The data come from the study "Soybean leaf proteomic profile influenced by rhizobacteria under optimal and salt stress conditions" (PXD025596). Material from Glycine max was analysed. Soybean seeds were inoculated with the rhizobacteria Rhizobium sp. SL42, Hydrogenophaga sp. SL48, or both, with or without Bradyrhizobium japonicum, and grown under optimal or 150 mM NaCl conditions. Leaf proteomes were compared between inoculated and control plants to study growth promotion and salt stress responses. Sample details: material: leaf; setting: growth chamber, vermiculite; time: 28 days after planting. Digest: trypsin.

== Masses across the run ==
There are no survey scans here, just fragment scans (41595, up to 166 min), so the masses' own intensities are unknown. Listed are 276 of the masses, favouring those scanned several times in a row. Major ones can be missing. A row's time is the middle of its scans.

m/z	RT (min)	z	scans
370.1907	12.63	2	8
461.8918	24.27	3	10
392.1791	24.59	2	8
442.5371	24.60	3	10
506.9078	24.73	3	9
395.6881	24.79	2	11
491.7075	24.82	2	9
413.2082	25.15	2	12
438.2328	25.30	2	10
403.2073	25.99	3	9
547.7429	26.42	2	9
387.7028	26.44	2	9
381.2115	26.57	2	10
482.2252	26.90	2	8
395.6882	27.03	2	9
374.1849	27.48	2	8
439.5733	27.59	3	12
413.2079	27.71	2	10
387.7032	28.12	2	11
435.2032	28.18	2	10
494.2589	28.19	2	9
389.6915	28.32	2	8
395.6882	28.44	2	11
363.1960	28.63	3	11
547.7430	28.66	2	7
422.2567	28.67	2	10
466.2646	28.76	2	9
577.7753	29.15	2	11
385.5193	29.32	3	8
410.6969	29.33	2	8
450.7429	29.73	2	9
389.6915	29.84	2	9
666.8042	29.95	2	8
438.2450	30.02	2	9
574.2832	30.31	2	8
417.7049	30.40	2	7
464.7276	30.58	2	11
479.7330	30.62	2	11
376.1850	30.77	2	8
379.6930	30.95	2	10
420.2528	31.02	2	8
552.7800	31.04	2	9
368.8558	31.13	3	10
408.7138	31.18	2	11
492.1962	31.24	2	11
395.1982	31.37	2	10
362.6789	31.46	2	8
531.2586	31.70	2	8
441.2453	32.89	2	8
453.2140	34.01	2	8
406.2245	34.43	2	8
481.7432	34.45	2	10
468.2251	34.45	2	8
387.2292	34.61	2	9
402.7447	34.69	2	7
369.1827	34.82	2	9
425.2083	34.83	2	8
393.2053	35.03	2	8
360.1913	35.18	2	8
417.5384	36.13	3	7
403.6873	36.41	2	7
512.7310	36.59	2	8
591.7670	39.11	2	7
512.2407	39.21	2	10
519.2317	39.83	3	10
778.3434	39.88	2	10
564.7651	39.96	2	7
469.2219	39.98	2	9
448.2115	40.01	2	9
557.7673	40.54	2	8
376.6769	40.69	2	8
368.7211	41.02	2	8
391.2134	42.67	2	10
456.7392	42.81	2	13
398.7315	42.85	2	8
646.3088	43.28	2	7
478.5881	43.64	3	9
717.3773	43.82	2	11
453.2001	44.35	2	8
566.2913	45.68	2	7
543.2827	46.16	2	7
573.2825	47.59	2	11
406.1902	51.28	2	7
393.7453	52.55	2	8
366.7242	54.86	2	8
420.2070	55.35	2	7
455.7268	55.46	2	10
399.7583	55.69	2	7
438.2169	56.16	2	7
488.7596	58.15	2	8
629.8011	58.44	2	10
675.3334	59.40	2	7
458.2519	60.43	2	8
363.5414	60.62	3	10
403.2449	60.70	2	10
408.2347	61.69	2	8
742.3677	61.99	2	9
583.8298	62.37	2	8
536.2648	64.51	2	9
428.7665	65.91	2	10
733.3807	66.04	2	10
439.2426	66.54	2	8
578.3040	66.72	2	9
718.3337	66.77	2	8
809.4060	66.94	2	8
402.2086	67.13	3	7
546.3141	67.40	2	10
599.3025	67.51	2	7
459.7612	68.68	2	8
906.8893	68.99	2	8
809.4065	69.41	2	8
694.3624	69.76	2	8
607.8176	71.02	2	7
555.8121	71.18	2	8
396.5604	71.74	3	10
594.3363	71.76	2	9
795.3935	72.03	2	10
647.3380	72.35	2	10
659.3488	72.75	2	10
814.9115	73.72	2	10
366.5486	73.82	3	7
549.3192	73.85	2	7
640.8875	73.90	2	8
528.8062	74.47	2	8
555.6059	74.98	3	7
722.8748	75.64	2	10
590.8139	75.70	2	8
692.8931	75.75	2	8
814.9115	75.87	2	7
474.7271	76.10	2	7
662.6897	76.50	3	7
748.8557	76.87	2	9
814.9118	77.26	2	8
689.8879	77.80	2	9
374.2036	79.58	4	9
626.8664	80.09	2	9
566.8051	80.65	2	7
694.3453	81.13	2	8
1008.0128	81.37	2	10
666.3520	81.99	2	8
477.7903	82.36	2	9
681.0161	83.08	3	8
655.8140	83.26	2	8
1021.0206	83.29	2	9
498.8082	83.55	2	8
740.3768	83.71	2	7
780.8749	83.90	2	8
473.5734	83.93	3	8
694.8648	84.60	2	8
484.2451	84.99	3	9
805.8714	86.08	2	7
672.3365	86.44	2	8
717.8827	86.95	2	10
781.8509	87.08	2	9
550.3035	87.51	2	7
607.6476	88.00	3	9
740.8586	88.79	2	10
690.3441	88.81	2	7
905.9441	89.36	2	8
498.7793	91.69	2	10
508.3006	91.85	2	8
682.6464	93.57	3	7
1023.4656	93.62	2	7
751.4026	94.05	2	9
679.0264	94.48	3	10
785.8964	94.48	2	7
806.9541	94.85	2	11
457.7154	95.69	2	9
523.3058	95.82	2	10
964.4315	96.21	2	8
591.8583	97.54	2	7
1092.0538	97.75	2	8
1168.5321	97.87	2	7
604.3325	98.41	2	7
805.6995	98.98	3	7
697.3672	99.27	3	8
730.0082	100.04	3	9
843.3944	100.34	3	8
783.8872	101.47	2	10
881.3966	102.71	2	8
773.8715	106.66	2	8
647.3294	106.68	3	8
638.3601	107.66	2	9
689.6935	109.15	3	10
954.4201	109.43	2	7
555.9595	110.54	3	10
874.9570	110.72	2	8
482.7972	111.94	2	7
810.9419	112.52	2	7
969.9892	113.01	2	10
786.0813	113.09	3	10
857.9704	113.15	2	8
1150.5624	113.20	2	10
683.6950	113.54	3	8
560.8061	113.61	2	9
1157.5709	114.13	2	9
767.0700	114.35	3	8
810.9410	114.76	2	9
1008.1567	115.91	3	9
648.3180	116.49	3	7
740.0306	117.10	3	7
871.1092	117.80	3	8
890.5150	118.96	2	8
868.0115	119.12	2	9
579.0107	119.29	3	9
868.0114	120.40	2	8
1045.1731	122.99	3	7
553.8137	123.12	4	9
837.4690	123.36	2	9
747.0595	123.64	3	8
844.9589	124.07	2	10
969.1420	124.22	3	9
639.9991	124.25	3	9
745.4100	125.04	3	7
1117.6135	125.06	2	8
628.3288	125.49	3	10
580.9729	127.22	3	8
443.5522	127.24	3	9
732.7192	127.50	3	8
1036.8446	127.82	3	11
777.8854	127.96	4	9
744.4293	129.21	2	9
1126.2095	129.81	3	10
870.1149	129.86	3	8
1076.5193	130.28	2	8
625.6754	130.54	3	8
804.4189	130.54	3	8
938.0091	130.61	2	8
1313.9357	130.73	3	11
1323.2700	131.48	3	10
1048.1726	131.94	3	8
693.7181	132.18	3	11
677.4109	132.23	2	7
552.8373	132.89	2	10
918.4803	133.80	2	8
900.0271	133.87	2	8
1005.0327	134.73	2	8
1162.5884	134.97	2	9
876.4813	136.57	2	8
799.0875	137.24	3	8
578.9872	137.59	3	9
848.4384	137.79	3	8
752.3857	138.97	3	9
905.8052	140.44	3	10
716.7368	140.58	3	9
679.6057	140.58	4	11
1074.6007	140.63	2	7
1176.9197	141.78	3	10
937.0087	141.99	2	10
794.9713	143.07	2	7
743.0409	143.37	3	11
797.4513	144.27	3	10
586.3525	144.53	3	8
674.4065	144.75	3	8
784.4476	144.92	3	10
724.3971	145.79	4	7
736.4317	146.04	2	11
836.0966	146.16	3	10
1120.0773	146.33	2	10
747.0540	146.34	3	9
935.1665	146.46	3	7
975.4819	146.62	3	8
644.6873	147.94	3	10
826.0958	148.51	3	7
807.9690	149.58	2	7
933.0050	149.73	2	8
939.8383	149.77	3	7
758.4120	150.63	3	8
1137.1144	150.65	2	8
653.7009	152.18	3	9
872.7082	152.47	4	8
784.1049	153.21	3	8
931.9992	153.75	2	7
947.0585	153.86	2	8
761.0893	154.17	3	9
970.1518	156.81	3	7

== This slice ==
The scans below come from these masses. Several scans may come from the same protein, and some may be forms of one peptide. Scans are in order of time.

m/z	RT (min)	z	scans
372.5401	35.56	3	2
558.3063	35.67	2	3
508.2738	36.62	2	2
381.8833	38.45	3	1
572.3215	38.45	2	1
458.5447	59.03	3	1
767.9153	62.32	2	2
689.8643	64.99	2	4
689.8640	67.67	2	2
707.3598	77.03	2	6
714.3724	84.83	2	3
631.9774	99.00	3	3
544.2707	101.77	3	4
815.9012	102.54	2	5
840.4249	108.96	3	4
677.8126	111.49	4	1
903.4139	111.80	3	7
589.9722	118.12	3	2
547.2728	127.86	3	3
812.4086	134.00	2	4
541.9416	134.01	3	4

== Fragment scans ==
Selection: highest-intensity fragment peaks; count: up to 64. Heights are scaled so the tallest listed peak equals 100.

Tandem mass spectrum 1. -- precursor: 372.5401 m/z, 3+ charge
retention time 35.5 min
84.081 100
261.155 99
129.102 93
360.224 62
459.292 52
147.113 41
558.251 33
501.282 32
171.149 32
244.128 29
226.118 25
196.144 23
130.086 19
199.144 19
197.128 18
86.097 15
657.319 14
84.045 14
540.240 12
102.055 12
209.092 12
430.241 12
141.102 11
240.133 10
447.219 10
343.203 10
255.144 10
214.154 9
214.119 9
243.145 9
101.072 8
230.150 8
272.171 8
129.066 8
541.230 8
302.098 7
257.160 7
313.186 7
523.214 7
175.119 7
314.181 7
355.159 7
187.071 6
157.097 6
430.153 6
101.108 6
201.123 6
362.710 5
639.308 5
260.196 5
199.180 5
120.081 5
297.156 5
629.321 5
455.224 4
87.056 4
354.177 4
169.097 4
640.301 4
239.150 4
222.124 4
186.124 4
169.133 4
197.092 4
Leading candidate: KQDEGVVVNK
Confidence: 99%
Could also be: nothing close
From: Ferredoxin--NADP reductase, chloroplastic (LOC100793840, A0A0R4J5K2)
Annotated peaks: 147.113 y_1 +K, 261.155 y_2 +N, 360.224 y_3 +V, 459.292 y_4 +V, 230.150 y_4^2, 257.160 b_2 +KQ, 558.251 b_5 +DEG, 657.319 b_6 +V, 129.102 y_1-18, 130.086 y_1-17, 243.145 y_2-18, 244.128 y_2-17, 239.150 b_2-18, 240.133 b_2-17, 120.081 b_2-18^2, 354.177 b_3-18, 355.159 b_3-17, 540.240 b_5-18, 541.230 b_5-17, 639.308 b_6-18, 101.108 a_1, 629.321 a_6, 157.097 int. GV, 171.149 int. VV-28, 186.124 int. VN-28, 187.071 int. EG, 199.144 int. VV, 214.119 int. VN, 302.098 int. DEG, 313.186 int. VVN, 430.153 int. QDEG, 84.045 immonium E-18, 84.081 immonium K-17, 87.056 immonium N, 101.072 immonium Q, 102.055 immonium E

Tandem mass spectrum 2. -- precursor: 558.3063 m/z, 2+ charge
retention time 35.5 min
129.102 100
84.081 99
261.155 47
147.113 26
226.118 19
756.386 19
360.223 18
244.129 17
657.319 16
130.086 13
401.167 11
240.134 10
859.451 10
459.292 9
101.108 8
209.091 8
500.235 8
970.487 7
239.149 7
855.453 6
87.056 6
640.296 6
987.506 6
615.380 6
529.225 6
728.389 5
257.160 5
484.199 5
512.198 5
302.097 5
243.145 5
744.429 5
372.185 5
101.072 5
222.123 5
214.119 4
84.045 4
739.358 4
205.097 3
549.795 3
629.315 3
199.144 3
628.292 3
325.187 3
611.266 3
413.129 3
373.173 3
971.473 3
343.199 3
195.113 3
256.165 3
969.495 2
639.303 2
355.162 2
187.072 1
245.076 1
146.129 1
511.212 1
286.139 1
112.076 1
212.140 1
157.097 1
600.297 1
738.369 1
Same neutral mass as scan 1, in a different charge state and at about the same time. Shared peaks include that scan's b_2, b_6, y_1, y_2, y_3 and y_4.
Leading candidate: KQDEGVVVNK
Confidence: 99%
Could also be: nothing close
From: Ferredoxin--NADP reductase, chloroplastic (LOC100793840, A0A0R4J5K2)
Annotated peaks: 147.113 y_1 +K, 261.155 y_2 +N, 360.223 y_3 +V, 459.292 y_4 +V, 615.380 y_6 +GV, 744.429 y_7 +E, 859.451 y_8 +D, 987.506 y_9 +Q, 257.160 b_2 +KQ, 372.185 b_3 +D, 657.319 b_6 +EGV, 756.386 b_7 +V, 855.453 b_8 +V, 969.495 b_9 +N, 129.102 y_1-18, 130.086 y_1-17, 243.145 y_2-18, 244.129 y_2-17, 343.199 y_3-17, 970.487 y_9-17, 239.149 b_2-18, 240.134 b_2-17, 355.162 b_3-17, 484.199 b_4-17, 639.303 b_6-18, 640.296 b_6-17, 738.369 b_7-18, 739.358 b_7-17, 101.108 a_1, 728.389 a_7, 549.795 parent-17^2, 157.097 int. GV, 187.072 int. EG, 199.144 int. VV, 214.119 int. VN, 245.076 int. DE, 256.165 int. GVV, 286.139 int. EGV, 302.097 int. DEG, 401.167 int. DEGV, 84.045 immonium E-18, 84.081 immonium K-17, 87.056 immonium N, 101.072 immonium Q

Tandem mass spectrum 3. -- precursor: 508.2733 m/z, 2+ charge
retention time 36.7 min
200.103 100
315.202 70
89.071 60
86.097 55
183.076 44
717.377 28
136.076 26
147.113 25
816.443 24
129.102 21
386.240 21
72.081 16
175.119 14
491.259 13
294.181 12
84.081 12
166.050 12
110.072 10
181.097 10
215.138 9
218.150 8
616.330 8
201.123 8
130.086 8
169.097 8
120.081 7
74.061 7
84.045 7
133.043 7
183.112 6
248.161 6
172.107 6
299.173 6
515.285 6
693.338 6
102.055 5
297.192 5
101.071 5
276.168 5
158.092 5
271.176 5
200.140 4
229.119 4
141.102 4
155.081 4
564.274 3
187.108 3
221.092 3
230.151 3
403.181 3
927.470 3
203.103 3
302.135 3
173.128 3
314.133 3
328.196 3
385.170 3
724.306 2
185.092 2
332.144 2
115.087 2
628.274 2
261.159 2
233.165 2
Leading candidate: AQVTTEAPAK
Confidence: 99%
Could also be: nothing close
From: Ferredoxin--NADP reductase, chloroplastic (LOC100793840, A0A0R4J5K2)
Annotated peaks: 147.113 y_1 +K, 218.150 y_2 +A, 315.202 y_3 +P, 386.240 y_4 +A, 515.285 y_5 +E, 616.330 y_6 +T, 717.377 y_7 +T, 816.443 y_8 +V, 200.103 b_2 +AQ, 299.173 b_3 +V, 129.102 y_1-18, 130.086 y_1-17, 200.140 y_2-18, 201.123 y_2-17, 297.192 y_3-18, 927.470 y_9-17, 183.076 b_2-17, 172.107 a_2, 271.176 a_3, 141.102 int. AP-28, 169.097 int. AP, 185.092 int. TT-18, 203.103 int. TT, 302.135 int. TEA, 314.133 int. TTE-18, 332.144 int. TTE, 403.181 int. TTEA, 72.081 immonium V, 74.061 immonium T, 84.045 immonium E-18, 84.081 immonium K-17, 101.071 immonium Q, 102.055 immonium E

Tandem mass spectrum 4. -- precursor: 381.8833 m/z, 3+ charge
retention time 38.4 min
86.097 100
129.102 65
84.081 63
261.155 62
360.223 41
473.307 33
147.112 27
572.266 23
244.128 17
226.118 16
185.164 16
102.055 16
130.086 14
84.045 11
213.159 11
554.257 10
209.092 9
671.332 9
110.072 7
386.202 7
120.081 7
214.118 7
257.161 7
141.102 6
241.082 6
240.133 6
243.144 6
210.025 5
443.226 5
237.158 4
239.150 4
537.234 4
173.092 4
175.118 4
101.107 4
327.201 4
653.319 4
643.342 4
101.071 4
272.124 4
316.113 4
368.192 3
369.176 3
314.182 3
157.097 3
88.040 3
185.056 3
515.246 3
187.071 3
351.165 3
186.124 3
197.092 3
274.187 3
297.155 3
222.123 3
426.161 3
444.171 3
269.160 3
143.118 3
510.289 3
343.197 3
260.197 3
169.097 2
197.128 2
Leading candidate: KQEEGVIVNK
Confidence: 99%
Could also be: nothing close
From: a variant or close relative of Ferredoxin--NADP reductase, chloroplastic (LOC100793840, A0A0R4J5K2)
Annotated peaks: 147.112 y_1 +K, 261.155 y_2 +N, 360.223 y_3 +V, 473.307 y_4 +I, 237.158 y_4^2, 257.161 b_2 +KQ, 386.202 b_3 +E, 515.246 b_4 +E, 572.266 b_5 +G, 671.332 b_6 +V, 129.102 y_1-18, 130.086 y_1-17, 243.144 y_2-18, 244.128 y_2-17, 343.197 y_3-17, 239.150 b_2-18, 240.133 b_2-17, 120.081 b_2-18^2, 368.192 b_3-18, 369.176 b_3-17, 554.257 b_5-18, 653.319 b_6-18, 101.107 a_1, 643.342 a_6, 157.097 int. GV, 185.164 int. VI-28, 186.124 int. VN-28, 187.071 int. EG, 213.159 int. VI, 214.118 int. VN, 316.113 int. EEG, 327.201 int. IVN, 444.171 int. QEEG, 84.045 immonium E-18, 84.081 immonium K-17, 86.097 immonium L/I, 101.071 immonium Q, 102.055 immonium E

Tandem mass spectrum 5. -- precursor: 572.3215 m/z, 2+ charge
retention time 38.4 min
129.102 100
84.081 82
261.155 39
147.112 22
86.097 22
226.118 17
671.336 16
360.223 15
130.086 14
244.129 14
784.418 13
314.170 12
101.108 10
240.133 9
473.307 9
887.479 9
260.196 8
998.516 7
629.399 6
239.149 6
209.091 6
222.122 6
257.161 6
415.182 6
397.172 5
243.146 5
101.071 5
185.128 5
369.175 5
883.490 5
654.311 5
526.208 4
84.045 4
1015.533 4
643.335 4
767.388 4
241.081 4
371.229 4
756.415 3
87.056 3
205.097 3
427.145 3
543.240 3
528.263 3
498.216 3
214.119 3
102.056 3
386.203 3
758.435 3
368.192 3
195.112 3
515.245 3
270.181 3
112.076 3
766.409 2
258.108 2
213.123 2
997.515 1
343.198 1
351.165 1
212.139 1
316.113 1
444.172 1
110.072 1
The same neutral mass as scan 4, at another charge and at about the same time. Recurring here: scan 4's b_2, b_3, b_4, b_6, y_1, y_2, y_3 and y_4.
Leading candidate: KQEEGVIVNK
Confidence: 99%
Could also be: nothing close
From: a variant or close relative of Ferredoxin--NADP reductase, chloroplastic (LOC100793840, A0A0R4J5K2)
Annotated peaks: 147.112 y_1 +K, 261.155 y_2 +N, 360.223 y_3 +V, 473.307 y_4 +I, 629.399 y_6 +GV, 758.435 y_7 +E, 887.479 y_8 +E, 1015.533 y_9 +Q, 257.161 b_2 +KQ, 386.203 b_3 +E, 515.245 b_4 +E, 671.336 b_6 +GV, 784.418 b_7 +I, 883.490 b_8 +V, 129.102 y_1-18, 130.086 y_1-17, 243.146 y_2-18, 244.129 y_2-17, 343.198 y_3-17, 998.516 y_9-17, 239.149 b_2-18, 240.133 b_2-17, 368.192 b_3-18, 369.175 b_3-17, 498.216 b_4-17, 654.311 b_6-17, 766.409 b_7-18, 767.388 b_7-17, 101.108 a_1, 643.335 a_6, 214.119 int. VN, 258.108 int. QE, 270.181 int. GVI, 316.113 int. EEG, 415.182 int. EEGV, 444.172 int. QEEG, 84.045 immonium E-18, 84.081 immonium K-17, 86.097 immonium L/I, 87.056 immonium N, 101.071 immonium Q, 102.056 immonium E

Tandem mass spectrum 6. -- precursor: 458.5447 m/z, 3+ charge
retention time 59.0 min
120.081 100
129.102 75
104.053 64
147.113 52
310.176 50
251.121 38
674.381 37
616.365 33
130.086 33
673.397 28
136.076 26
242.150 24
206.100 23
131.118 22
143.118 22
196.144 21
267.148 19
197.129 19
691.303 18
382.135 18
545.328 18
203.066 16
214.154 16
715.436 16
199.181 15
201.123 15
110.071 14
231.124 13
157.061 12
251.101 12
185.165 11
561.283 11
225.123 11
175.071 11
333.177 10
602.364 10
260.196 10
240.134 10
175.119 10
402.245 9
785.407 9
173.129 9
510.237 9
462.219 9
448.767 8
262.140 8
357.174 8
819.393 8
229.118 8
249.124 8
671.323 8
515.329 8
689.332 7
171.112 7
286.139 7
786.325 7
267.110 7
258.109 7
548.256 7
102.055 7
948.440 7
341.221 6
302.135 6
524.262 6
Leading candidate: MFFEKHEDYK
Confidence: 99%
Could also be: nothing close
From: Ferredoxin--NADP reductase, chloroplastic (LOC100793840, A0A0R4J5K2)
Annotated peaks: 147.113 y_1 +K, 310.176 y_2 +Y, 691.303 y_5 +HED, 819.393 y_6 +K, 948.440 y_7 +E, 548.256 y_8^2 +F, 129.102 y_1-18, 130.086 y_1-17, 251.121 a_2, 382.135 int. HED, 102.055 immonium E, 104.053 immonium M, 110.071 immonium H, 120.081 immonium F, 136.076 immonium Y
Looks chimeric with: QIASLVQR, 2+, precursor 457.77. Ions: 175.119 y_1, 242.150 b_2, 402.245 y_3, 515.329 y_4, 602.364 y_5, 673.397 y_6

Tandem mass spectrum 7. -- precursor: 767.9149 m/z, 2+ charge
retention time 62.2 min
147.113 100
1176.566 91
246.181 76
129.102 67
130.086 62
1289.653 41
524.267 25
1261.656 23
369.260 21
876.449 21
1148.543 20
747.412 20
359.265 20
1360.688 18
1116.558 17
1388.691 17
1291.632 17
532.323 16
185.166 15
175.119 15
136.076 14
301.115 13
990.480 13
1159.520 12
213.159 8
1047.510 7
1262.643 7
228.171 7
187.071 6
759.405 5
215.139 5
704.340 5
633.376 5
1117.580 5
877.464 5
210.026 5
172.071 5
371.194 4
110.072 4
Leading candidate: RLVYTNENGEIVK
Confidence: 50%
Could also be: RLVYTNENGELVK (confidence 50%)
From: Ferredoxin--NADP reductase, chloroplastic (LOC100793840, A0A0R4J5K2)
Annotated peaks (top candidate): 147.113 y_1 +K, 246.181 y_2 +V, 359.265 y_3 +I, 369.260 b_3 +RLV, 532.323 b_4 +Y, 633.376 b_5 +T, 747.412 b_6 +N, 876.449 b_7 +E, 1047.510 b_9 +NG, 524.267 b_9^2, 1176.566 b_10 +E, 1289.653 b_11 +I, 1388.691 b_12 +V, 129.102 y_1-18, 130.086 y_1-17, 228.171 y_2-18, 1148.543 y_10-18, 1360.688 y_12-18, 1159.520 b_10-17, 1261.656 a_11, 759.405 parent-17^2, 172.071 int. NG, 185.166 int. LV-28, 187.071 int. GE, 213.159 int. LV, 301.115 int. ENG, 136.076 immonium Y

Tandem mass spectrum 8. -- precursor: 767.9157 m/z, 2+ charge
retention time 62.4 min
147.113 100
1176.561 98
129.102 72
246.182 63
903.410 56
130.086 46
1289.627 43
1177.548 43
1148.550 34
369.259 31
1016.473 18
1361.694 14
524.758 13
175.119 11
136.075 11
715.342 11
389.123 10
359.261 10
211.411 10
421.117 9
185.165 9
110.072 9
Leading candidate: RLVYTNENGEIVK
Confidence: 45%
Could also be: RLVYTNENGELVK (confidence 45%)
From: Ferredoxin--NADP reductase, chloroplastic (LOC100793840, A0A0R4J5K2)
Annotated peaks (top candidate): 147.113 y_1 +K, 246.182 y_2 +V, 359.261 y_3 +I, 369.259 b_3 +RLV, 1176.561 b_10, 1289.627 b_11 +I, 129.102 y_1-18, 130.086 y_1-17, 1148.550 y_10-18, 1361.694 y_12-17, 136.075 immonium Y

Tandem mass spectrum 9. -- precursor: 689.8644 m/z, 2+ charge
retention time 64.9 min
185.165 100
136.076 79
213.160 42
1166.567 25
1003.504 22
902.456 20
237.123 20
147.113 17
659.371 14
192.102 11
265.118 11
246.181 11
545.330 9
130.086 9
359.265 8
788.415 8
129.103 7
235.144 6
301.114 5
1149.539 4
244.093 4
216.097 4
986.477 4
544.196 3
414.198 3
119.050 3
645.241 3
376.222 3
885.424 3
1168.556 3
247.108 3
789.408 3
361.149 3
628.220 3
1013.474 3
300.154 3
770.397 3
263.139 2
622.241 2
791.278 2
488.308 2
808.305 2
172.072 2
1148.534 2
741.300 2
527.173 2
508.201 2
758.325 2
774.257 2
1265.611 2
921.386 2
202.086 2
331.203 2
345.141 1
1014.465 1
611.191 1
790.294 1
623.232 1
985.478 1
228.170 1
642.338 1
Leading candidate: LVYTNENGEIVK
Confidence: 50%
Could also be: LVYTNENGELVK (confidence 50%)
From: Ferredoxin--NADP reductase, chloroplastic (LOC100793840, A0A0R4J5K2)
Annotated peaks (top candidate): 147.113 y_1 +K, 246.181 y_2 +V, 359.265 y_3 +I, 488.308 y_4 +E, 545.330 y_5 +G, 659.371 y_6 +N, 788.415 y_7 +E, 902.456 y_8 +N, 1003.504 y_9 +T, 1166.567 y_10 +Y, 213.160 b_2 +LV, 376.222 b_3 +Y, 129.103 y_1-18, 130.086 y_1-17, 228.170 y_2-18, 770.397 y_7-18, 885.424 y_8-17, 986.477 y_9-17, 1149.539 y_10-17, 185.165 a_2, 172.072 int. NG, 216.097 int. TN, 235.144 int. VY-28, 237.123 int. YT-28, 244.093 int. NE, 247.108 int. YT-18, 263.139 int. VY, 265.118 int. YT, 300.154 int. GEI, 301.114 int. ENG, 345.141 int. TNE, 414.198 int. NGEI, 508.201 int. YTNE, 136.076 immonium Y

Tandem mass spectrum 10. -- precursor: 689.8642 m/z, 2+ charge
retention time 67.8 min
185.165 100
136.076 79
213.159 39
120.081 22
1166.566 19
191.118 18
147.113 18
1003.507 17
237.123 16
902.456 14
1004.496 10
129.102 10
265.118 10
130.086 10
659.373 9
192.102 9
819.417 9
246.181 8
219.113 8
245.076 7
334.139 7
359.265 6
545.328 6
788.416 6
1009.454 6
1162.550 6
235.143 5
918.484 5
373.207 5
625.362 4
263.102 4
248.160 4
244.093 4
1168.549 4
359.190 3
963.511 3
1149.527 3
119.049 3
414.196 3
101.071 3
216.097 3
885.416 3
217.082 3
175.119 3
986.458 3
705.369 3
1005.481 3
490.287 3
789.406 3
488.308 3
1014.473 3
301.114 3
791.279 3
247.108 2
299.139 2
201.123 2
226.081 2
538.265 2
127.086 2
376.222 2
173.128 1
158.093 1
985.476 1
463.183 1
Leading candidate: LVYTNENGEIVK
Confidence: 50%
Could also be: LVYTNENGELVK (confidence 50%)
From: Ferredoxin--NADP reductase, chloroplastic (LOC100793840, A0A0R4J5K2)
Annotated peaks (top candidate): 147.113 y_1 +K, 246.181 y_2 +V, 359.265 y_3 +I, 488.308 y_4 +E, 545.328 y_5 +G, 659.373 y_6 +N, 788.416 y_7 +E, 902.456 y_8 +N, 1003.507 y_9 +T, 1166.566 y_10 +Y, 213.159 b_2 +LV, 376.222 b_3 +Y, 129.102 y_1-18, 130.086 y_1-17, 185.165 a_2, 216.097 int. TN, 226.081 int. NE-18, 237.123 int. YT-28, 244.093 int. NE, 247.108 int. YT-18, 265.118 int. YT, 301.114 int. ENG, 414.196 int. NGEI, 136.076 immonium Y
Looks chimeric with: AFDEVNSQLETK, 2+, precursor 690.83. Ions: 219.113 b_2, 248.160 y_2, 334.139 b_3, 463.183 b_4, 490.287 y_4, 819.417 y_7, 918.484 y_8, 1162.550 y_10

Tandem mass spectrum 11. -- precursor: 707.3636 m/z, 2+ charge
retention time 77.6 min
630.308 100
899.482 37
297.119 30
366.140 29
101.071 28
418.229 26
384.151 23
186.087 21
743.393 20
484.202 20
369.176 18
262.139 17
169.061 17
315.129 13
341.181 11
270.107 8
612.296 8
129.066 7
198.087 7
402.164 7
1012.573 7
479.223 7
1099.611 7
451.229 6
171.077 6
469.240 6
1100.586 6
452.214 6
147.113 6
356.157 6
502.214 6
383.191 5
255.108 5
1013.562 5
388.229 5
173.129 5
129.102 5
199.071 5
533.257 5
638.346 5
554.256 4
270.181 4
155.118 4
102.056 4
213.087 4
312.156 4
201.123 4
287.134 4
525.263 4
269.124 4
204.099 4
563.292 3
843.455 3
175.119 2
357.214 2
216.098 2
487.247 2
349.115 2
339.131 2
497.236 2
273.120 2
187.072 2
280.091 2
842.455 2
Leading candidate: EGQSIGVIPDGVDK
Confidence: 99%
Could also be: nothing close
From: Ferredoxin--NADP reductase, chloroplastic (LOC100793840, A0A0R4J5K2)
Annotated peaks: 147.113 y_1 +K, 262.139 y_2 +D, 418.229 y_4 +GV, 533.257 y_5 +D, 630.308 y_6 +P, 743.393 y_7 +I, 842.455 y_8 +V, 899.482 y_9 +G, 1012.573 y_10 +I, 187.072 b_2 +EG, 315.129 b_3 +Q, 402.164 b_4 +S, 129.102 y_1-18, 612.296 y_6-18, 169.061 b_2-18, 297.119 b_3-18, 384.151 b_4-18, 497.236 b_5-18, 554.256 b_6-18, 102.056 a_1, 287.134 a_3, 173.129 int. SI-28, 186.087 int. GQ, 198.087 int. QS-18, 201.123 int. SI, 213.087 int. PD, 216.098 int. QS, 255.108 int. GQS-18, 270.107 int. PDG, 270.181 int. IGV, 273.120 int. GQS, 357.214 int. SIGV, 369.176 int. PDGV, 383.191 int. IPDG, 484.202 int. PDGVD, 101.071 immonium Q

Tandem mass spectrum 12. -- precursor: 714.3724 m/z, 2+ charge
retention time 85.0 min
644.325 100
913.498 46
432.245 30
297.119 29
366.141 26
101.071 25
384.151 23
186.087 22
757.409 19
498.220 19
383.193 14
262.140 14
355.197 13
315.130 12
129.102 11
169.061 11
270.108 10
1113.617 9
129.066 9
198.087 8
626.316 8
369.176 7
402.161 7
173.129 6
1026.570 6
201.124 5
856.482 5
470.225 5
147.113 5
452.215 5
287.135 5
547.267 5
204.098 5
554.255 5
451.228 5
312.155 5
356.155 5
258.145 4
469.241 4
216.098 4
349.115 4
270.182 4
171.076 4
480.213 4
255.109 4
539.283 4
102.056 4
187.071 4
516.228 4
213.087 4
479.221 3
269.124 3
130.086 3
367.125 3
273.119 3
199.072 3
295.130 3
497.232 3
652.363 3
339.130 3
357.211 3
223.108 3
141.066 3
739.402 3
Leading candidate: EGQSIGVIPDGIDK
Confidence: 99%
Could also be: nothing close
From: a variant or close relative of Ferredoxin--NADP reductase, chloroplastic (LOC100793840, A0A0R4J5K2)
Annotated peaks: 147.113 y_1 +K, 262.140 y_2 +D, 432.245 y_4 +GI, 547.267 y_5 +D, 644.325 y_6 +P, 757.409 y_7 +I, 856.482 y_8 +V, 913.498 y_9 +G, 1113.617 y_11 +SI, 187.071 b_2 +EG, 315.130 b_3 +Q, 402.161 b_4 +S, 129.102 y_1-18, 130.086 y_1-17, 357.211 y_3-18, 626.316 y_6-18, 739.402 y_7-18, 169.061 b_2-18, 297.119 b_3-18, 384.151 b_4-18, 497.232 b_5-18, 498.220 b_5-17, 554.255 b_6-18, 102.056 a_1, 287.135 a_3, 173.129 int. SI-28, 186.087 int. GQ, 198.087 int. QS-18, 201.124 int. SI, 213.087 int. PD, 216.098 int. QS, 255.109 int. GQS-18, 258.145 int. SIG, 270.108 int. PDG, 270.182 int. IGV, 273.119 int. GQS, 383.193 int. IPDG, 101.071 immonium Q

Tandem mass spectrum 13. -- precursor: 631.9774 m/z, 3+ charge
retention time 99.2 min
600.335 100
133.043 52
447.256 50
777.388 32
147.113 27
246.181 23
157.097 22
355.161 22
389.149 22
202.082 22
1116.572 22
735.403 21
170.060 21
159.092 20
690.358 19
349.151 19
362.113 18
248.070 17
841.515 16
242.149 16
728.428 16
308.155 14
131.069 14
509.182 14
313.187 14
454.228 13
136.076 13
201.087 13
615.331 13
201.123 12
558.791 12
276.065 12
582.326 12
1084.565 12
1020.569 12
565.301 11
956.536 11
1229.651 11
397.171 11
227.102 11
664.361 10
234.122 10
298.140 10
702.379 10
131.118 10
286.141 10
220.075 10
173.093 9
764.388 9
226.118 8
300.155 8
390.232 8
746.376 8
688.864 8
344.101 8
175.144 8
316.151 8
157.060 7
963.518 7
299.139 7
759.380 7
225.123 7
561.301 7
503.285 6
Leading candidate: GVC[Carbamidomethyl]SNFLC[Carbamidomethyl]DLKPGAEVK
Confidence: 99%
Could also be: nothing close
From: a variant or close relative of Ferredoxin--NADP reductase, chloroplastic (LOC100793840, A0A0R4J5K2)
Annotated peaks: 147.113 y_1 +K, 246.181 y_2 +V, 503.285 y_5 +GAE, 600.335 y_6 +P, 728.428 y_7 +K, 841.515 y_8 +L, 956.536 y_9 +D, 1116.572 y_10 +C[Carbamidomethyl], 558.791 y_10^2, 1229.651 y_11 +L, 615.331 y_11^2, 688.864 y_12^2 +F, 157.097 b_2 +GV, 582.326 y_6-18, 226.118 int. PGA, 300.155 int. AEV, 344.101 int. C[Carbamidomethyl]SN-18, 349.151 int. SNF, 355.161 int. PGAE, 362.113 int. C[Carbamidomethyl]SN, 389.149 int. LC[Carbamidomethyl]D, 454.228 int. PGAEV, 509.182 int. C[Carbamidomethyl]SNF, 133.043 immonium C(cam)

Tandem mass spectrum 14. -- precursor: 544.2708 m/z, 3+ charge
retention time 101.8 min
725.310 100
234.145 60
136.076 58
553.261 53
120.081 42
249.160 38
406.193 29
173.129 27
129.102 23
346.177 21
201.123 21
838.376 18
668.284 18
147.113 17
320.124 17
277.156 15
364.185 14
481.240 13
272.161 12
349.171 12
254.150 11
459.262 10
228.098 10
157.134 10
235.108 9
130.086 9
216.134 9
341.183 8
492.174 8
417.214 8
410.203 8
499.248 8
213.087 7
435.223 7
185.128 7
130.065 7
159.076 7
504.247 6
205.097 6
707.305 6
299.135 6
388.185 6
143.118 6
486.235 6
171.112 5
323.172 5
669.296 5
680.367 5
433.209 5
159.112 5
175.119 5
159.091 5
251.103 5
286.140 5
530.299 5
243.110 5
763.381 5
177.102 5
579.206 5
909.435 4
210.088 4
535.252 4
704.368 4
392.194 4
Leading candidate: LYSIASSAIGDFGDSK
Confidence: 50%
Could also be: LYSIASSALGDFGDSK (confidence 50%)
From: Ferredoxin--NADP reductase, chloroplastic (LOC100793840, A0A0R4J5K2)
Annotated peaks (top candidate): 147.113 y_1 +K, 234.145 y_2 +S, 349.171 y_3 +D, 406.193 y_4 +G, 553.261 y_5 +F, 668.284 y_6 +D, 725.310 y_7 +G, 909.435 y_9 +AI, 277.156 b_2 +LY, 364.185 b_3 +S, 129.102 y_1-18, 130.086 y_1-17, 216.134 y_2-18, 388.185 y_4-18, 535.252 y_5-18, 707.305 y_7-18, 346.177 b_3-18, 459.262 b_4-18, 530.299 b_5-18, 704.368 b_7-18, 249.160 a_2, 143.118 int. IG-28, 157.134 int. IA-28, 159.076 int. AS, 171.112 int. IG, 173.129 int. SI-28, 177.102 int. FG-28, 185.128 int. IA, 201.123 int. SI, 205.097 int. FG, 251.103 int. YS, 254.150 int. SIA-18, 272.161 int. SIA, 286.140 int. IGD, 320.124 int. GDF, 433.209 int. IGDF, 435.223 int. YSIA, 120.081 immonium F, 136.076 immonium Y

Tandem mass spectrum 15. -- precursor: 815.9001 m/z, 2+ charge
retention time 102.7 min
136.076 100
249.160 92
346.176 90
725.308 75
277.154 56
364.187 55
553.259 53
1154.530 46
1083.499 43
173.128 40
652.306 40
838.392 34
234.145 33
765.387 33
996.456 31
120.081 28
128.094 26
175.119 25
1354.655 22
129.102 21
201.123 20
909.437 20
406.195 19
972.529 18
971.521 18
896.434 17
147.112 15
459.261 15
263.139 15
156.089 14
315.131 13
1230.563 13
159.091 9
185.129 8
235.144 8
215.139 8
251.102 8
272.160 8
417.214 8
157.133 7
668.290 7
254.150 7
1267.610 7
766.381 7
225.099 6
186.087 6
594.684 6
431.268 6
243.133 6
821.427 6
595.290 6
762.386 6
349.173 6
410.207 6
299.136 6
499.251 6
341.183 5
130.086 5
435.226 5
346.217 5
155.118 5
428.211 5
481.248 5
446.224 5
Leading candidate: LYSIASSAIGDFGDSK
Confidence: 50%
Could also be: LYSIASSALGDFGDSK (confidence 50%)
From: Ferredoxin--NADP reductase, chloroplastic (LOC100793840, A0A0R4J5K2)
Annotated peaks (top candidate): 147.112 y_1 +K, 234.145 y_2 +S, 349.173 y_3 +D, 406.195 y_4 +G, 553.259 y_5 +F, 668.290 y_6 +D, 725.308 y_7 +G, 838.392 y_8 +I, 909.437 y_9 +A, 996.456 y_10 +S, 1083.499 y_11 +S, 1154.530 y_12 +A, 1267.610 y_13 +I, 1354.655 y_14 +S, 277.154 b_2 +LY, 364.187 b_3 +S, 129.102 y_1-18, 130.086 y_1-17, 346.176 b_3-18, 459.261 b_4-18, 249.160 a_2, 157.133 int. IA-28, 173.128 int. SI-28, 185.129 int. IA, 201.123 int. SI, 251.102 int. YS, 254.150 int. SIA-18, 272.160 int. SIA, 435.226 int. YSIA, 120.081 immonium F, 136.076 immonium Y

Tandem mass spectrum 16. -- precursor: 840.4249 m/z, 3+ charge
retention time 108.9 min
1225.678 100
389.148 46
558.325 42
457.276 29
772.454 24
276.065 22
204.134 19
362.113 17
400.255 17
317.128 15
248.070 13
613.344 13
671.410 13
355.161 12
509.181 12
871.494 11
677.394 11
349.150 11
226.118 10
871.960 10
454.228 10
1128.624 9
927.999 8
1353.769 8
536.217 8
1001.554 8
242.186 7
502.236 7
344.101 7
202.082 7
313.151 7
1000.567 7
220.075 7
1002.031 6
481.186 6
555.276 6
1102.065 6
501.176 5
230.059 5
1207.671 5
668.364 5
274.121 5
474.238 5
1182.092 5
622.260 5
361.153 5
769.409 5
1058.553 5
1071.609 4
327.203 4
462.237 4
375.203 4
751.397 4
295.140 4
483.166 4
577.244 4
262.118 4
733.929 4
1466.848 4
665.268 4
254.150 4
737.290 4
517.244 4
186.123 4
Leading candidate: GVC[Carbamidomethyl]SNFLC[Carbamidomethyl]DLKPGAEVTITGPVGK
Confidence: 99%
Could also be: nothing close
From: Ferredoxin--NADP reductase, chloroplastic (LOC100793840, A0A0R4J5K2)
Annotated peaks: 204.134 y_2 +GK, 400.255 y_4 +PV, 457.276 y_5 +G, 558.325 y_6 +T, 671.410 y_7 +I, 772.454 y_8 +T, 1000.567 y_10 +EV, 1071.609 y_11 +A, 1128.624 y_12 +G, 1225.678 y_13 +P, 613.344 y_13^2, 1353.769 y_14 +K, 677.394 y_14^2, 1466.848 y_15 +L, 733.929 y_15^2, 927.999 y_18^2 +LC[Carbamidomethyl]D, 1058.553 y_20^2 +NF, 1102.065 y_21^2 +S, 1182.092 y_22^2 +C[Carbamidomethyl], 317.128 b_3 +GVC[Carbamidomethyl], 665.268 b_6 +SNF, 186.123 y_2-18, 327.203 y_7-18^2, 1207.671 y_13-18, 501.176 b_5-17, 202.082 int. SN, 220.075 int. C[Carbamidomethyl]S-28, 226.118 int. PGA, 230.059 int. C[Carbamidomethyl]S-18, 242.186 int. LK, 248.070 int. C[Carbamidomethyl]S, 254.150 int. GPV, 262.118 int. NF, 274.121 int. LC[Carbamidomethyl], 276.065 int. C[Carbamidomethyl]D, 344.101 int. C[Carbamidomethyl]SN-18, 349.150 int. SNF, 355.161 int. PGAE, 362.113 int. C[Carbamidomethyl]SN, 375.203 int. NFL, 389.148 int. LC[Carbamidomethyl]D, 454.228 int. PGAEV, 462.237 int. SNFL, 502.236 int. LC[Carbamidomethyl]DL, 509.181 int. C[Carbamidomethyl]SNF, 517.244 int. C[Carbamidomethyl]DLK, 536.217 int. FLC[Carbamidomethyl]D, 555.276 int. PGAEVT

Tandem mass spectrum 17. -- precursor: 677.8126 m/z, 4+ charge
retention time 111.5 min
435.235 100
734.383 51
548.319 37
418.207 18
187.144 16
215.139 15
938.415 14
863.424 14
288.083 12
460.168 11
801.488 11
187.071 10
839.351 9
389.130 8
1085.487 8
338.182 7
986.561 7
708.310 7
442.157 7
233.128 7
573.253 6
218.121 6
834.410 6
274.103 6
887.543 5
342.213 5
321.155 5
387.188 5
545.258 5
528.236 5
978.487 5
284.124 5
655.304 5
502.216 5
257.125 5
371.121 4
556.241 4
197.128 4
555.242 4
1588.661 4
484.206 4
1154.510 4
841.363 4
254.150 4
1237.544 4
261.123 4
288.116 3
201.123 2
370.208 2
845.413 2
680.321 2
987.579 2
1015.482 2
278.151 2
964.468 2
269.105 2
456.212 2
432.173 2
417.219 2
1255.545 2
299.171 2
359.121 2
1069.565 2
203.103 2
Leading candidate: ITGDDAPGETWHMVFSTEGEIPYR
Confidence: 90%
Could also be: nothing close
From: Ferredoxin--NADP reductase, chloroplastic (LOC100793840, A0A0R4J5K2)
Annotated peaks: 338.182 y_2 +YR, 435.235 y_3 +P, 218.121 y_3^2, 548.319 y_4 +I, 734.383 y_6 +GE, 863.424 y_7 +E, 964.468 y_8 +T, 680.321 y_17^3, 215.139 b_2 +IT, 387.188 b_4 +GD, 502.216 b_5 +D, 573.253 b_6 +A, 321.155 y_2-17, 418.207 y_3-17, 845.413 y_7-18, 197.128 b_2-18, 254.150 b_3-18, 484.206 b_5-18, 555.242 b_6-18, 187.144 a_2, 545.258 a_6, 187.071 int. DA, 233.128 int. PY-28, 261.123 int. PY, 269.105 int. HM, 274.103 int. TGD, 284.124 int. DAP, 288.083 int. GDD, 359.121 int. GDDA, 389.130 int. TGDD, 708.310 int. PGETWH

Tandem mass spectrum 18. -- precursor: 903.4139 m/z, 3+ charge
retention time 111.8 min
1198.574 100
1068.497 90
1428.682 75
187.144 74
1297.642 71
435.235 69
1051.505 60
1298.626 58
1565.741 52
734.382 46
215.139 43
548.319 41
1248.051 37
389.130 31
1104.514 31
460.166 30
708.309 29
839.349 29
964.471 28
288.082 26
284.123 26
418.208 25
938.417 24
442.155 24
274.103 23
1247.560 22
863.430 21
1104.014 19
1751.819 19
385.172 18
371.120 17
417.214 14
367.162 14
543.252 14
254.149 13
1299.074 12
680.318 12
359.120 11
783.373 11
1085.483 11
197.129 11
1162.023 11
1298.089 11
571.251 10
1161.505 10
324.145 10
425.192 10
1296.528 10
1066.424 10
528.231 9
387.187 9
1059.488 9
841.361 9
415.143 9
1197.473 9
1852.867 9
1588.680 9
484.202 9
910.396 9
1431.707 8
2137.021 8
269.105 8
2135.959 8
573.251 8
Same neutral mass as scan 17, in a different charge state and at about the same time. The peaks in common include that scan's b_2, b_4, b_6, y_3, y_4, y_6, y_7 and y_8.
Leading candidate: ITGDDAPGETWHMVFSTEGEIPYR
Confidence: 99%
Could also be: nothing close
From: Ferredoxin--NADP reductase, chloroplastic (LOC100793840, A0A0R4J5K2)
Annotated peaks: 435.235 y_3 +PYR, 548.319 y_4 +I, 734.382 y_6 +GE, 863.430 y_7 +E, 964.471 y_8 +T, 1051.505 y_9 +S, 1198.574 y_10 +F, 1297.642 y_11 +V, 1428.682 y_12 +M, 1565.741 y_13 +H, 783.373 y_13^2, 1751.819 y_14 +W, 1852.867 y_15 +T, 1068.497 y_18^2 +PGE, 1104.014 y_19^2 +A, 1247.560 y_22^2 +GDD, 215.139 b_2 +IT, 387.187 b_4 +GD, 573.251 b_6 +DA, 418.208 y_3-17, 1059.488 y_18-18^2, 197.129 b_2-18, 254.149 b_3-18, 484.202 b_5-18, 187.144 a_2, 269.105 int. HM, 274.103 int. TGD, 284.123 int. DAP, 288.082 int. GDD, 324.145 int. WH, 359.120 int. GDDA, 385.172 int. PGET, 389.130 int. TGDD, 425.192 int. TWH, 571.251 int. PGETW, 708.309 int. PGETWH, 1104.514 y_19^2 iso1, 1248.051 y_22^2 iso1

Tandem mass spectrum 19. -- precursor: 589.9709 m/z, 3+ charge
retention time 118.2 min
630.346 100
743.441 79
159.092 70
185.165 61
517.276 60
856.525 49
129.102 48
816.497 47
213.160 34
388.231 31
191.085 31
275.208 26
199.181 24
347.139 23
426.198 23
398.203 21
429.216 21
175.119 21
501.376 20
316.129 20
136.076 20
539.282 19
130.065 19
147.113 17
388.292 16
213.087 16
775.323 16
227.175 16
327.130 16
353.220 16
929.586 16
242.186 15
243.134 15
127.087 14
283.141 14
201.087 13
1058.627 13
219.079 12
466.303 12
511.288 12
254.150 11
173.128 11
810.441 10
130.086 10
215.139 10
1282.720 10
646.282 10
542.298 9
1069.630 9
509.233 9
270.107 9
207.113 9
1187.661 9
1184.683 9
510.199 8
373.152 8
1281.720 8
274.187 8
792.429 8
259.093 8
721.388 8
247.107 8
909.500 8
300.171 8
Leading candidate: M[Oxidation]AQYAEELWELLKK
Confidence: 99%
Could also be: nothing close
From: Ferredoxin--NADP reductase, chloroplastic (LOC100793840, A0A0R4J5K2)
Annotated peaks: 147.113 y_1 +K, 275.208 y_2 +K, 388.292 y_3 +L, 501.376 y_4 +L, 816.497 y_6 +WE, 929.586 y_7 +L, 1058.627 y_8 +E, 1187.661 y_9 +E, 219.079 b_2 +M[Oxidation]A, 347.139 b_3 +Q, 510.199 b_4 +Y, 129.102 y_1-18, 130.086 y_1-17, 283.141 b_3-64, 646.282 b_6-64, 775.323 b_7-64, 191.085 a_2, 429.216 int. ELW, 542.298 int. LWEL, 136.076 immonium Y, 159.092 immonium W
Looks chimeric with: LVASLPDGGVLLLENVR, 3+, precursor 589.01. Ions: 175.119 y_1, 213.160 b_2, 274.187 y_2, 388.231 y_3, 517.276 y_4, 743.441 y_6, 856.525 y_7, 909.500 b_10, 1069.630 y_10, 1281.720 y_12

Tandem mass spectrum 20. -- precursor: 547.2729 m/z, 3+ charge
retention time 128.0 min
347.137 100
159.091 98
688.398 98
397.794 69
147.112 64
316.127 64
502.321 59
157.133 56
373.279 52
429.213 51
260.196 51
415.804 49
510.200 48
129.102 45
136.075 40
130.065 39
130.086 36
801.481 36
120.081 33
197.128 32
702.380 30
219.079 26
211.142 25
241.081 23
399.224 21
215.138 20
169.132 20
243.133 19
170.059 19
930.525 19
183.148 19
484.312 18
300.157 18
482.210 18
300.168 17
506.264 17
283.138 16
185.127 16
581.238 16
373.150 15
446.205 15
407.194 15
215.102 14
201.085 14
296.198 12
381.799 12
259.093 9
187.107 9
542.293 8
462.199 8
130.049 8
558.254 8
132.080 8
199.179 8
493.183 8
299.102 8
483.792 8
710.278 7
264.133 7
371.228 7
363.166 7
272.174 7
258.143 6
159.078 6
Compared with scan 19, this peptide measures about 128.09 Da lighter. The peaks in common include scan 19's b_2, b_3, b_4 and y_1. Shifted by that mass: that scan's y_3 to 260.196 (y_2 here), y_4 to 373.279 (y_3 here), y_6 to 688.398 (y_5 here), y_7 to 801.481 (y_6 here), y_8 to 930.525 (y_7 here).
Leading candidate: M[Oxidation]AQYAEELWELLK
Confidence: 99%
Could also be: nothing close
From: Ferredoxin--NADP reductase, chloroplastic (LOC100793840, A0A0R4J5K2)
Annotated peaks: 147.112 y_1 +K, 260.196 y_2 +L, 373.279 y_3 +L, 502.321 y_4 +E, 688.398 y_5 +W, 801.481 y_6 +L, 930.525 y_7 +E, 219.079 b_2 +M[Oxidation]A, 347.137 b_3 +Q, 510.200 b_4 +Y, 581.238 b_5 +A, 710.278 b_6 +E, 129.102 y_1-18, 130.086 y_1-17, 484.312 y_4-18, 283.138 b_3-64, 446.205 b_4-64, 201.085 int. AE, 215.138 int. EL-28, 241.081 int. EE-18, 243.133 int. EL, 259.093 int. EE, 272.174 int. LW-28, 300.168 int. LW, 316.127 int. WE, 363.166 int. AQY, 429.213 int. ELW, 542.293 int. LWEL, 558.254 int. EELW, 136.075 immonium Y, 159.091 immonium W
Looks chimeric with: AIDVIPLLTPVVMEK, 3+, precursor 546.66. Ions: 185.127 b_2, 300.157 b_3, 399.224 b_4, 407.194 y_3, 506.264 y_4, 702.380 y_6

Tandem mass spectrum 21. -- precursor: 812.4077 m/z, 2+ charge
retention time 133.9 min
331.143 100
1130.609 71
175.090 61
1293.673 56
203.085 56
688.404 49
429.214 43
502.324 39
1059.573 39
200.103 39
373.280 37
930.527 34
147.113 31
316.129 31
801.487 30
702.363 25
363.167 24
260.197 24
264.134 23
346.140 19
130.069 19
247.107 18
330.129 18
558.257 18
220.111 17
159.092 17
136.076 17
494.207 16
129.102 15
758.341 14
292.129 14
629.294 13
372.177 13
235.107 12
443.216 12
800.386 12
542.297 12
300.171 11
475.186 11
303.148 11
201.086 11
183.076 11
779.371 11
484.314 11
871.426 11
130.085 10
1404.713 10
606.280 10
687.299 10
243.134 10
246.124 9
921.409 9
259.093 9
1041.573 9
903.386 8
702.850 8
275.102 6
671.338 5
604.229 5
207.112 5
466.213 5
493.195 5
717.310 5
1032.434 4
Against scan 20, the neutral mass is about 16.00 Da lighter. Recurring here: that scan's y_1, y_2, y_3, y_4, y_5, y_6 and y_7. Shifted by that mass: scan 20's b_2 to 203.085, b_3 to 331.143, b_4 to 494.207.
Leading candidate: MAQYAEELWELLK
Confidence: 99%
Could also be: nothing close
From: Ferredoxin--NADP reductase, chloroplastic (LOC100793840, A0A0R4J5K2)
Annotated peaks: 147.113 y_1 +K, 260.197 y_2 +L, 373.280 y_3 +L, 502.324 y_4 +E, 688.404 y_5 +W, 801.487 y_6 +L, 930.527 y_7 +E, 1059.573 y_8 +E, 1130.609 y_9 +A, 1293.673 y_10 +Y, 203.085 b_2 +MA, 331.143 b_3 +Q, 494.207 b_4 +Y, 129.102 y_1-18, 130.085 y_1-17, 484.314 y_4-18, 1404.713 y_11-17, 702.363 y_11-18^2, 702.850 y_11-17^2, 175.090 a_2, 303.148 a_3, 466.213 a_4, 183.076 int. AE-18, 200.103 int. AQ, 201.086 int. AE, 207.112 int. YA-28, 235.107 int. YA, 243.134 int. EL, 259.093 int. EE, 264.134 int. QY-28, 292.129 int. QY, 300.171 int. LW, 316.129 int. WE, 330.129 int. AEE, 363.167 int. AQY, 372.177 int. EEL, 429.214 int. ELW, 443.216 int. AEEL, 493.195 int. YAEE, 542.297 int. LWEL, 558.257 int. EELW, 136.076 immonium Y, 159.092 immonium W

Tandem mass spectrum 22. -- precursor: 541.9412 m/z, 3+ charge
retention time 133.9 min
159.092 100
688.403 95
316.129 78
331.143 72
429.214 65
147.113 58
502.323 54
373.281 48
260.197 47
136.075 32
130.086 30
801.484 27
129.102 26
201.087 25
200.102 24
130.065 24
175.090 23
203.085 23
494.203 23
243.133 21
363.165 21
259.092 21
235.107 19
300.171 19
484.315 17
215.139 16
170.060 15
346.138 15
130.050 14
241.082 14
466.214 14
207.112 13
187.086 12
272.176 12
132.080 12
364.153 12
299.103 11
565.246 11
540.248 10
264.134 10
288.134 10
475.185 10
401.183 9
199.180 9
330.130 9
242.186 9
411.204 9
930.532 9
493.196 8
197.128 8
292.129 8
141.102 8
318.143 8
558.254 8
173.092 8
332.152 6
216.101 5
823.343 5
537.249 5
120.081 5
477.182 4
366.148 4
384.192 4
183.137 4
Same neutral mass as scan 21, at another charge and at about the same time. Shared peaks include that scan's b_4, y_1, y_2, y_3, y_4, y_5, y_6 and y_7.
Leading candidate: MAQYAEELWELLK
Confidence: 99%
Could also be: nothing close
From: Ferredoxin--NADP reductase, chloroplastic (LOC100793840, A0A0R4J5K2)
Annotated peaks: 147.113 y_1 +K, 260.197 y_2 +L, 373.281 y_3 +L, 502.323 y_4 +E, 688.403 y_5 +W, 801.484 y_6 +L, 930.532 y_7 +E, 203.085 b_2 +MA, 331.143 b_3 +Q, 494.203 b_4 +Y, 565.246 b_5 +A, 129.102 y_1-18, 130.086 y_1-17, 242.186 y_2-18, 484.315 y_4-18, 477.182 b_4-17, 175.090 a_2, 466.214 a_4, 537.249 a_5, 173.092 int. AE-28, 200.102 int. AQ, 201.087 int. AE, 207.112 int. YA-28, 215.139 int. EL-28, 235.107 int. YA, 241.082 int. EE-18, 243.133 int. EL, 259.092 int. EE, 264.134 int. QY-28, 272.176 int. LW-28, 288.134 int. WE-28, 292.129 int. QY, 300.171 int. LW, 316.129 int. WE, 330.130 int. AEE, 346.138 int. YAE-18, 363.165 int. AQY, 364.153 int. YAE, 411.204 int. ELW-18, 429.214 int. ELW, 493.196 int. YAEE, 558.254 int. EELW, 136.075 immonium Y, 159.092 immonium W

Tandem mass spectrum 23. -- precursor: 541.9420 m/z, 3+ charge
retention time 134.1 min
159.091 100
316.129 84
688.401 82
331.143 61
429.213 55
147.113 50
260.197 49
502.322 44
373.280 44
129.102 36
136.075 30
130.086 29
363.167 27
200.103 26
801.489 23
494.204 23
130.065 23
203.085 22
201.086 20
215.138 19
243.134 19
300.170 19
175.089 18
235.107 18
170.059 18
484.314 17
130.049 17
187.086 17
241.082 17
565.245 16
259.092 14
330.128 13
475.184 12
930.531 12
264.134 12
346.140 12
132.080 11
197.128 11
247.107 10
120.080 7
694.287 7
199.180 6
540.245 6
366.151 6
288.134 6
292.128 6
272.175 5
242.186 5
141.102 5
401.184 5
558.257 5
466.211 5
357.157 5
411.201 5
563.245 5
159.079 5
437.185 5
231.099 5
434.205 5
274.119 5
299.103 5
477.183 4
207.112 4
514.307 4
The same precursor as scan 22 and at about the same time. The peaks in common include that scan's b_5, y_1, y_2, y_3, y_4, y_5, y_6 and y_7.
Leading candidate: MAQYAEELWELLK
Confidence: 99%
Could also be: nothing close
From: Ferredoxin--NADP reductase, chloroplastic (LOC100793840, A0A0R4J5K2)
Annotated peaks: 147.113 y_1 +K, 260.197 y_2 +L, 373.280 y_3 +L, 502.322 y_4 +E, 688.401 y_5 +W, 801.489 y_6 +L, 930.531 y_7 +E, 203.085 b_2 +MA, 331.143 b_3 +Q, 494.204 b_4 +Y, 565.245 b_5 +A, 694.287 b_6 +E, 129.102 y_1-18, 130.086 y_1-17, 242.186 y_2-18, 484.314 y_4-18, 477.183 b_4-17, 175.089 a_2, 466.211 a_4, 200.103 int. AQ, 201.086 int. AE, 207.112 int. YA-28, 215.138 int. EL-28, 231.099 int. EE-28, 235.107 int. YA, 241.082 int. EE-18, 243.134 int. EL, 259.092 int. EE, 264.134 int. QY-28, 272.175 int. LW-28, 288.134 int. WE-28, 292.128 int. QY, 300.170 int. LW, 316.129 int. WE, 330.128 int. AEE, 363.167 int. AQY, 411.201 int. ELW-18, 429.213 int. ELW, 434.205 int. AQYA, 558.257 int. EELW, 136.075 immonium Y, 159.091 immonium W

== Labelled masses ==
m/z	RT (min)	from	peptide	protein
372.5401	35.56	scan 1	KQDEGVVVNK	Ferredoxin--NADP reductase, chloroplastic (A0A0R4J5K2)
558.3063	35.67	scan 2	KQDEGVVVNK	Ferredoxin--NADP reductase, chloroplastic (A0A0R4J5K2)
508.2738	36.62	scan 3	AQVTTEAPAK	Ferredoxin--NADP reductase, chloroplastic (A0A0R4J5K2)
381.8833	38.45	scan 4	KQEEGVIVNK	a variant or close relative of Ferredoxin--NADP reductase, chloroplastic (A0A0R4J5K2)
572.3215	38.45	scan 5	KQEEGVIVNK	a variant or close relative of Ferredoxin--NADP reductase, chloroplastic (A0A0R4J5K2)
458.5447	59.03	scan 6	MFFEKHEDYK	Ferredoxin--NADP reductase, chloroplastic (A0A0R4J5K2)
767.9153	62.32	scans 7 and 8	RLVYTNENGEIVK (I or L uncertain)	Ferredoxin--NADP reductase, chloroplastic (A0A0R4J5K2)
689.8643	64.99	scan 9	LVYTNENGEIVK (I or L uncertain)	Ferredoxin--NADP reductase, chloroplastic (A0A0R4J5K2)
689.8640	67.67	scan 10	LVYTNENGEIVK (I or L uncertain)	Ferredoxin--NADP reductase, chloroplastic (A0A0R4J5K2)
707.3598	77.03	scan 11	EGQSIGVIPDGVDK	Ferredoxin--NADP reductase, chloroplastic (A0A0R4J5K2)
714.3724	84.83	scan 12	EGQSIGVIPDGIDK	a variant or close relative of Ferredoxin--NADP reductase, chloroplastic (A0A0R4J5K2)
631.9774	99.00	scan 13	GVC[Carbamidomethyl]SNFLC[Carbamidomethyl]DLKPGAEVK	a variant or close relative of Ferredoxin--NADP reductase, chloroplastic (A0A0R4J5K2)
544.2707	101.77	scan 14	LYSIASSAIGDFGDSK (I or L uncertain)	Ferredoxin--NADP reductase, chloroplastic (A0A0R4J5K2)
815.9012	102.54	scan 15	LYSIASSAIGDFGDSK (I or L uncertain)	Ferredoxin--NADP reductase, chloroplastic (A0A0R4J5K2)
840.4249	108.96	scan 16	GVC[Carbamidomethyl]SNFLC[Carbamidomethyl]DLKPGAEVTITGPVGK	Ferredoxin--NADP reductase, chloroplastic (A0A0R4J5K2)
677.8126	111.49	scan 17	ITGDDAPGETWHMVFSTEGEIPYR	Ferredoxin--NADP reductase, chloroplastic (A0A0R4J5K2)
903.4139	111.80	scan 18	ITGDDAPGETWHMVFSTEGEIPYR	Ferredoxin--NADP reductase, chloroplastic (A0A0R4J5K2)
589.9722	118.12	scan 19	M[Oxidation]AQYAEELWELLKK	Ferredoxin--NADP reductase, chloroplastic (A0A0R4J5K2)
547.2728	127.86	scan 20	M[Oxidation]AQYAEELWELLK	Ferredoxin--NADP reductase, chloroplastic (A0A0R4J5K2)
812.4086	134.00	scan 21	MAQYAEELWELLK	Ferredoxin--NADP reductase, chloroplastic (A0A0R4J5K2)
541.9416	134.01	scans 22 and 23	MAQYAEELWELLK	Ferredoxin--NADP reductase, chloroplastic (A0A0R4J5K2)

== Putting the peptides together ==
- Scans 1, 2, 3, 4, 5, 6, 7, 8, 9, 10, 11, 12, 13, 14, 15, 16, 17, 18, 19, 20, 21, 22 and 23: 14 peptides of Ferredoxin--NADP reductase, chloroplastic (LOC100793840, A0A0R4J5K2) or of its close relatives.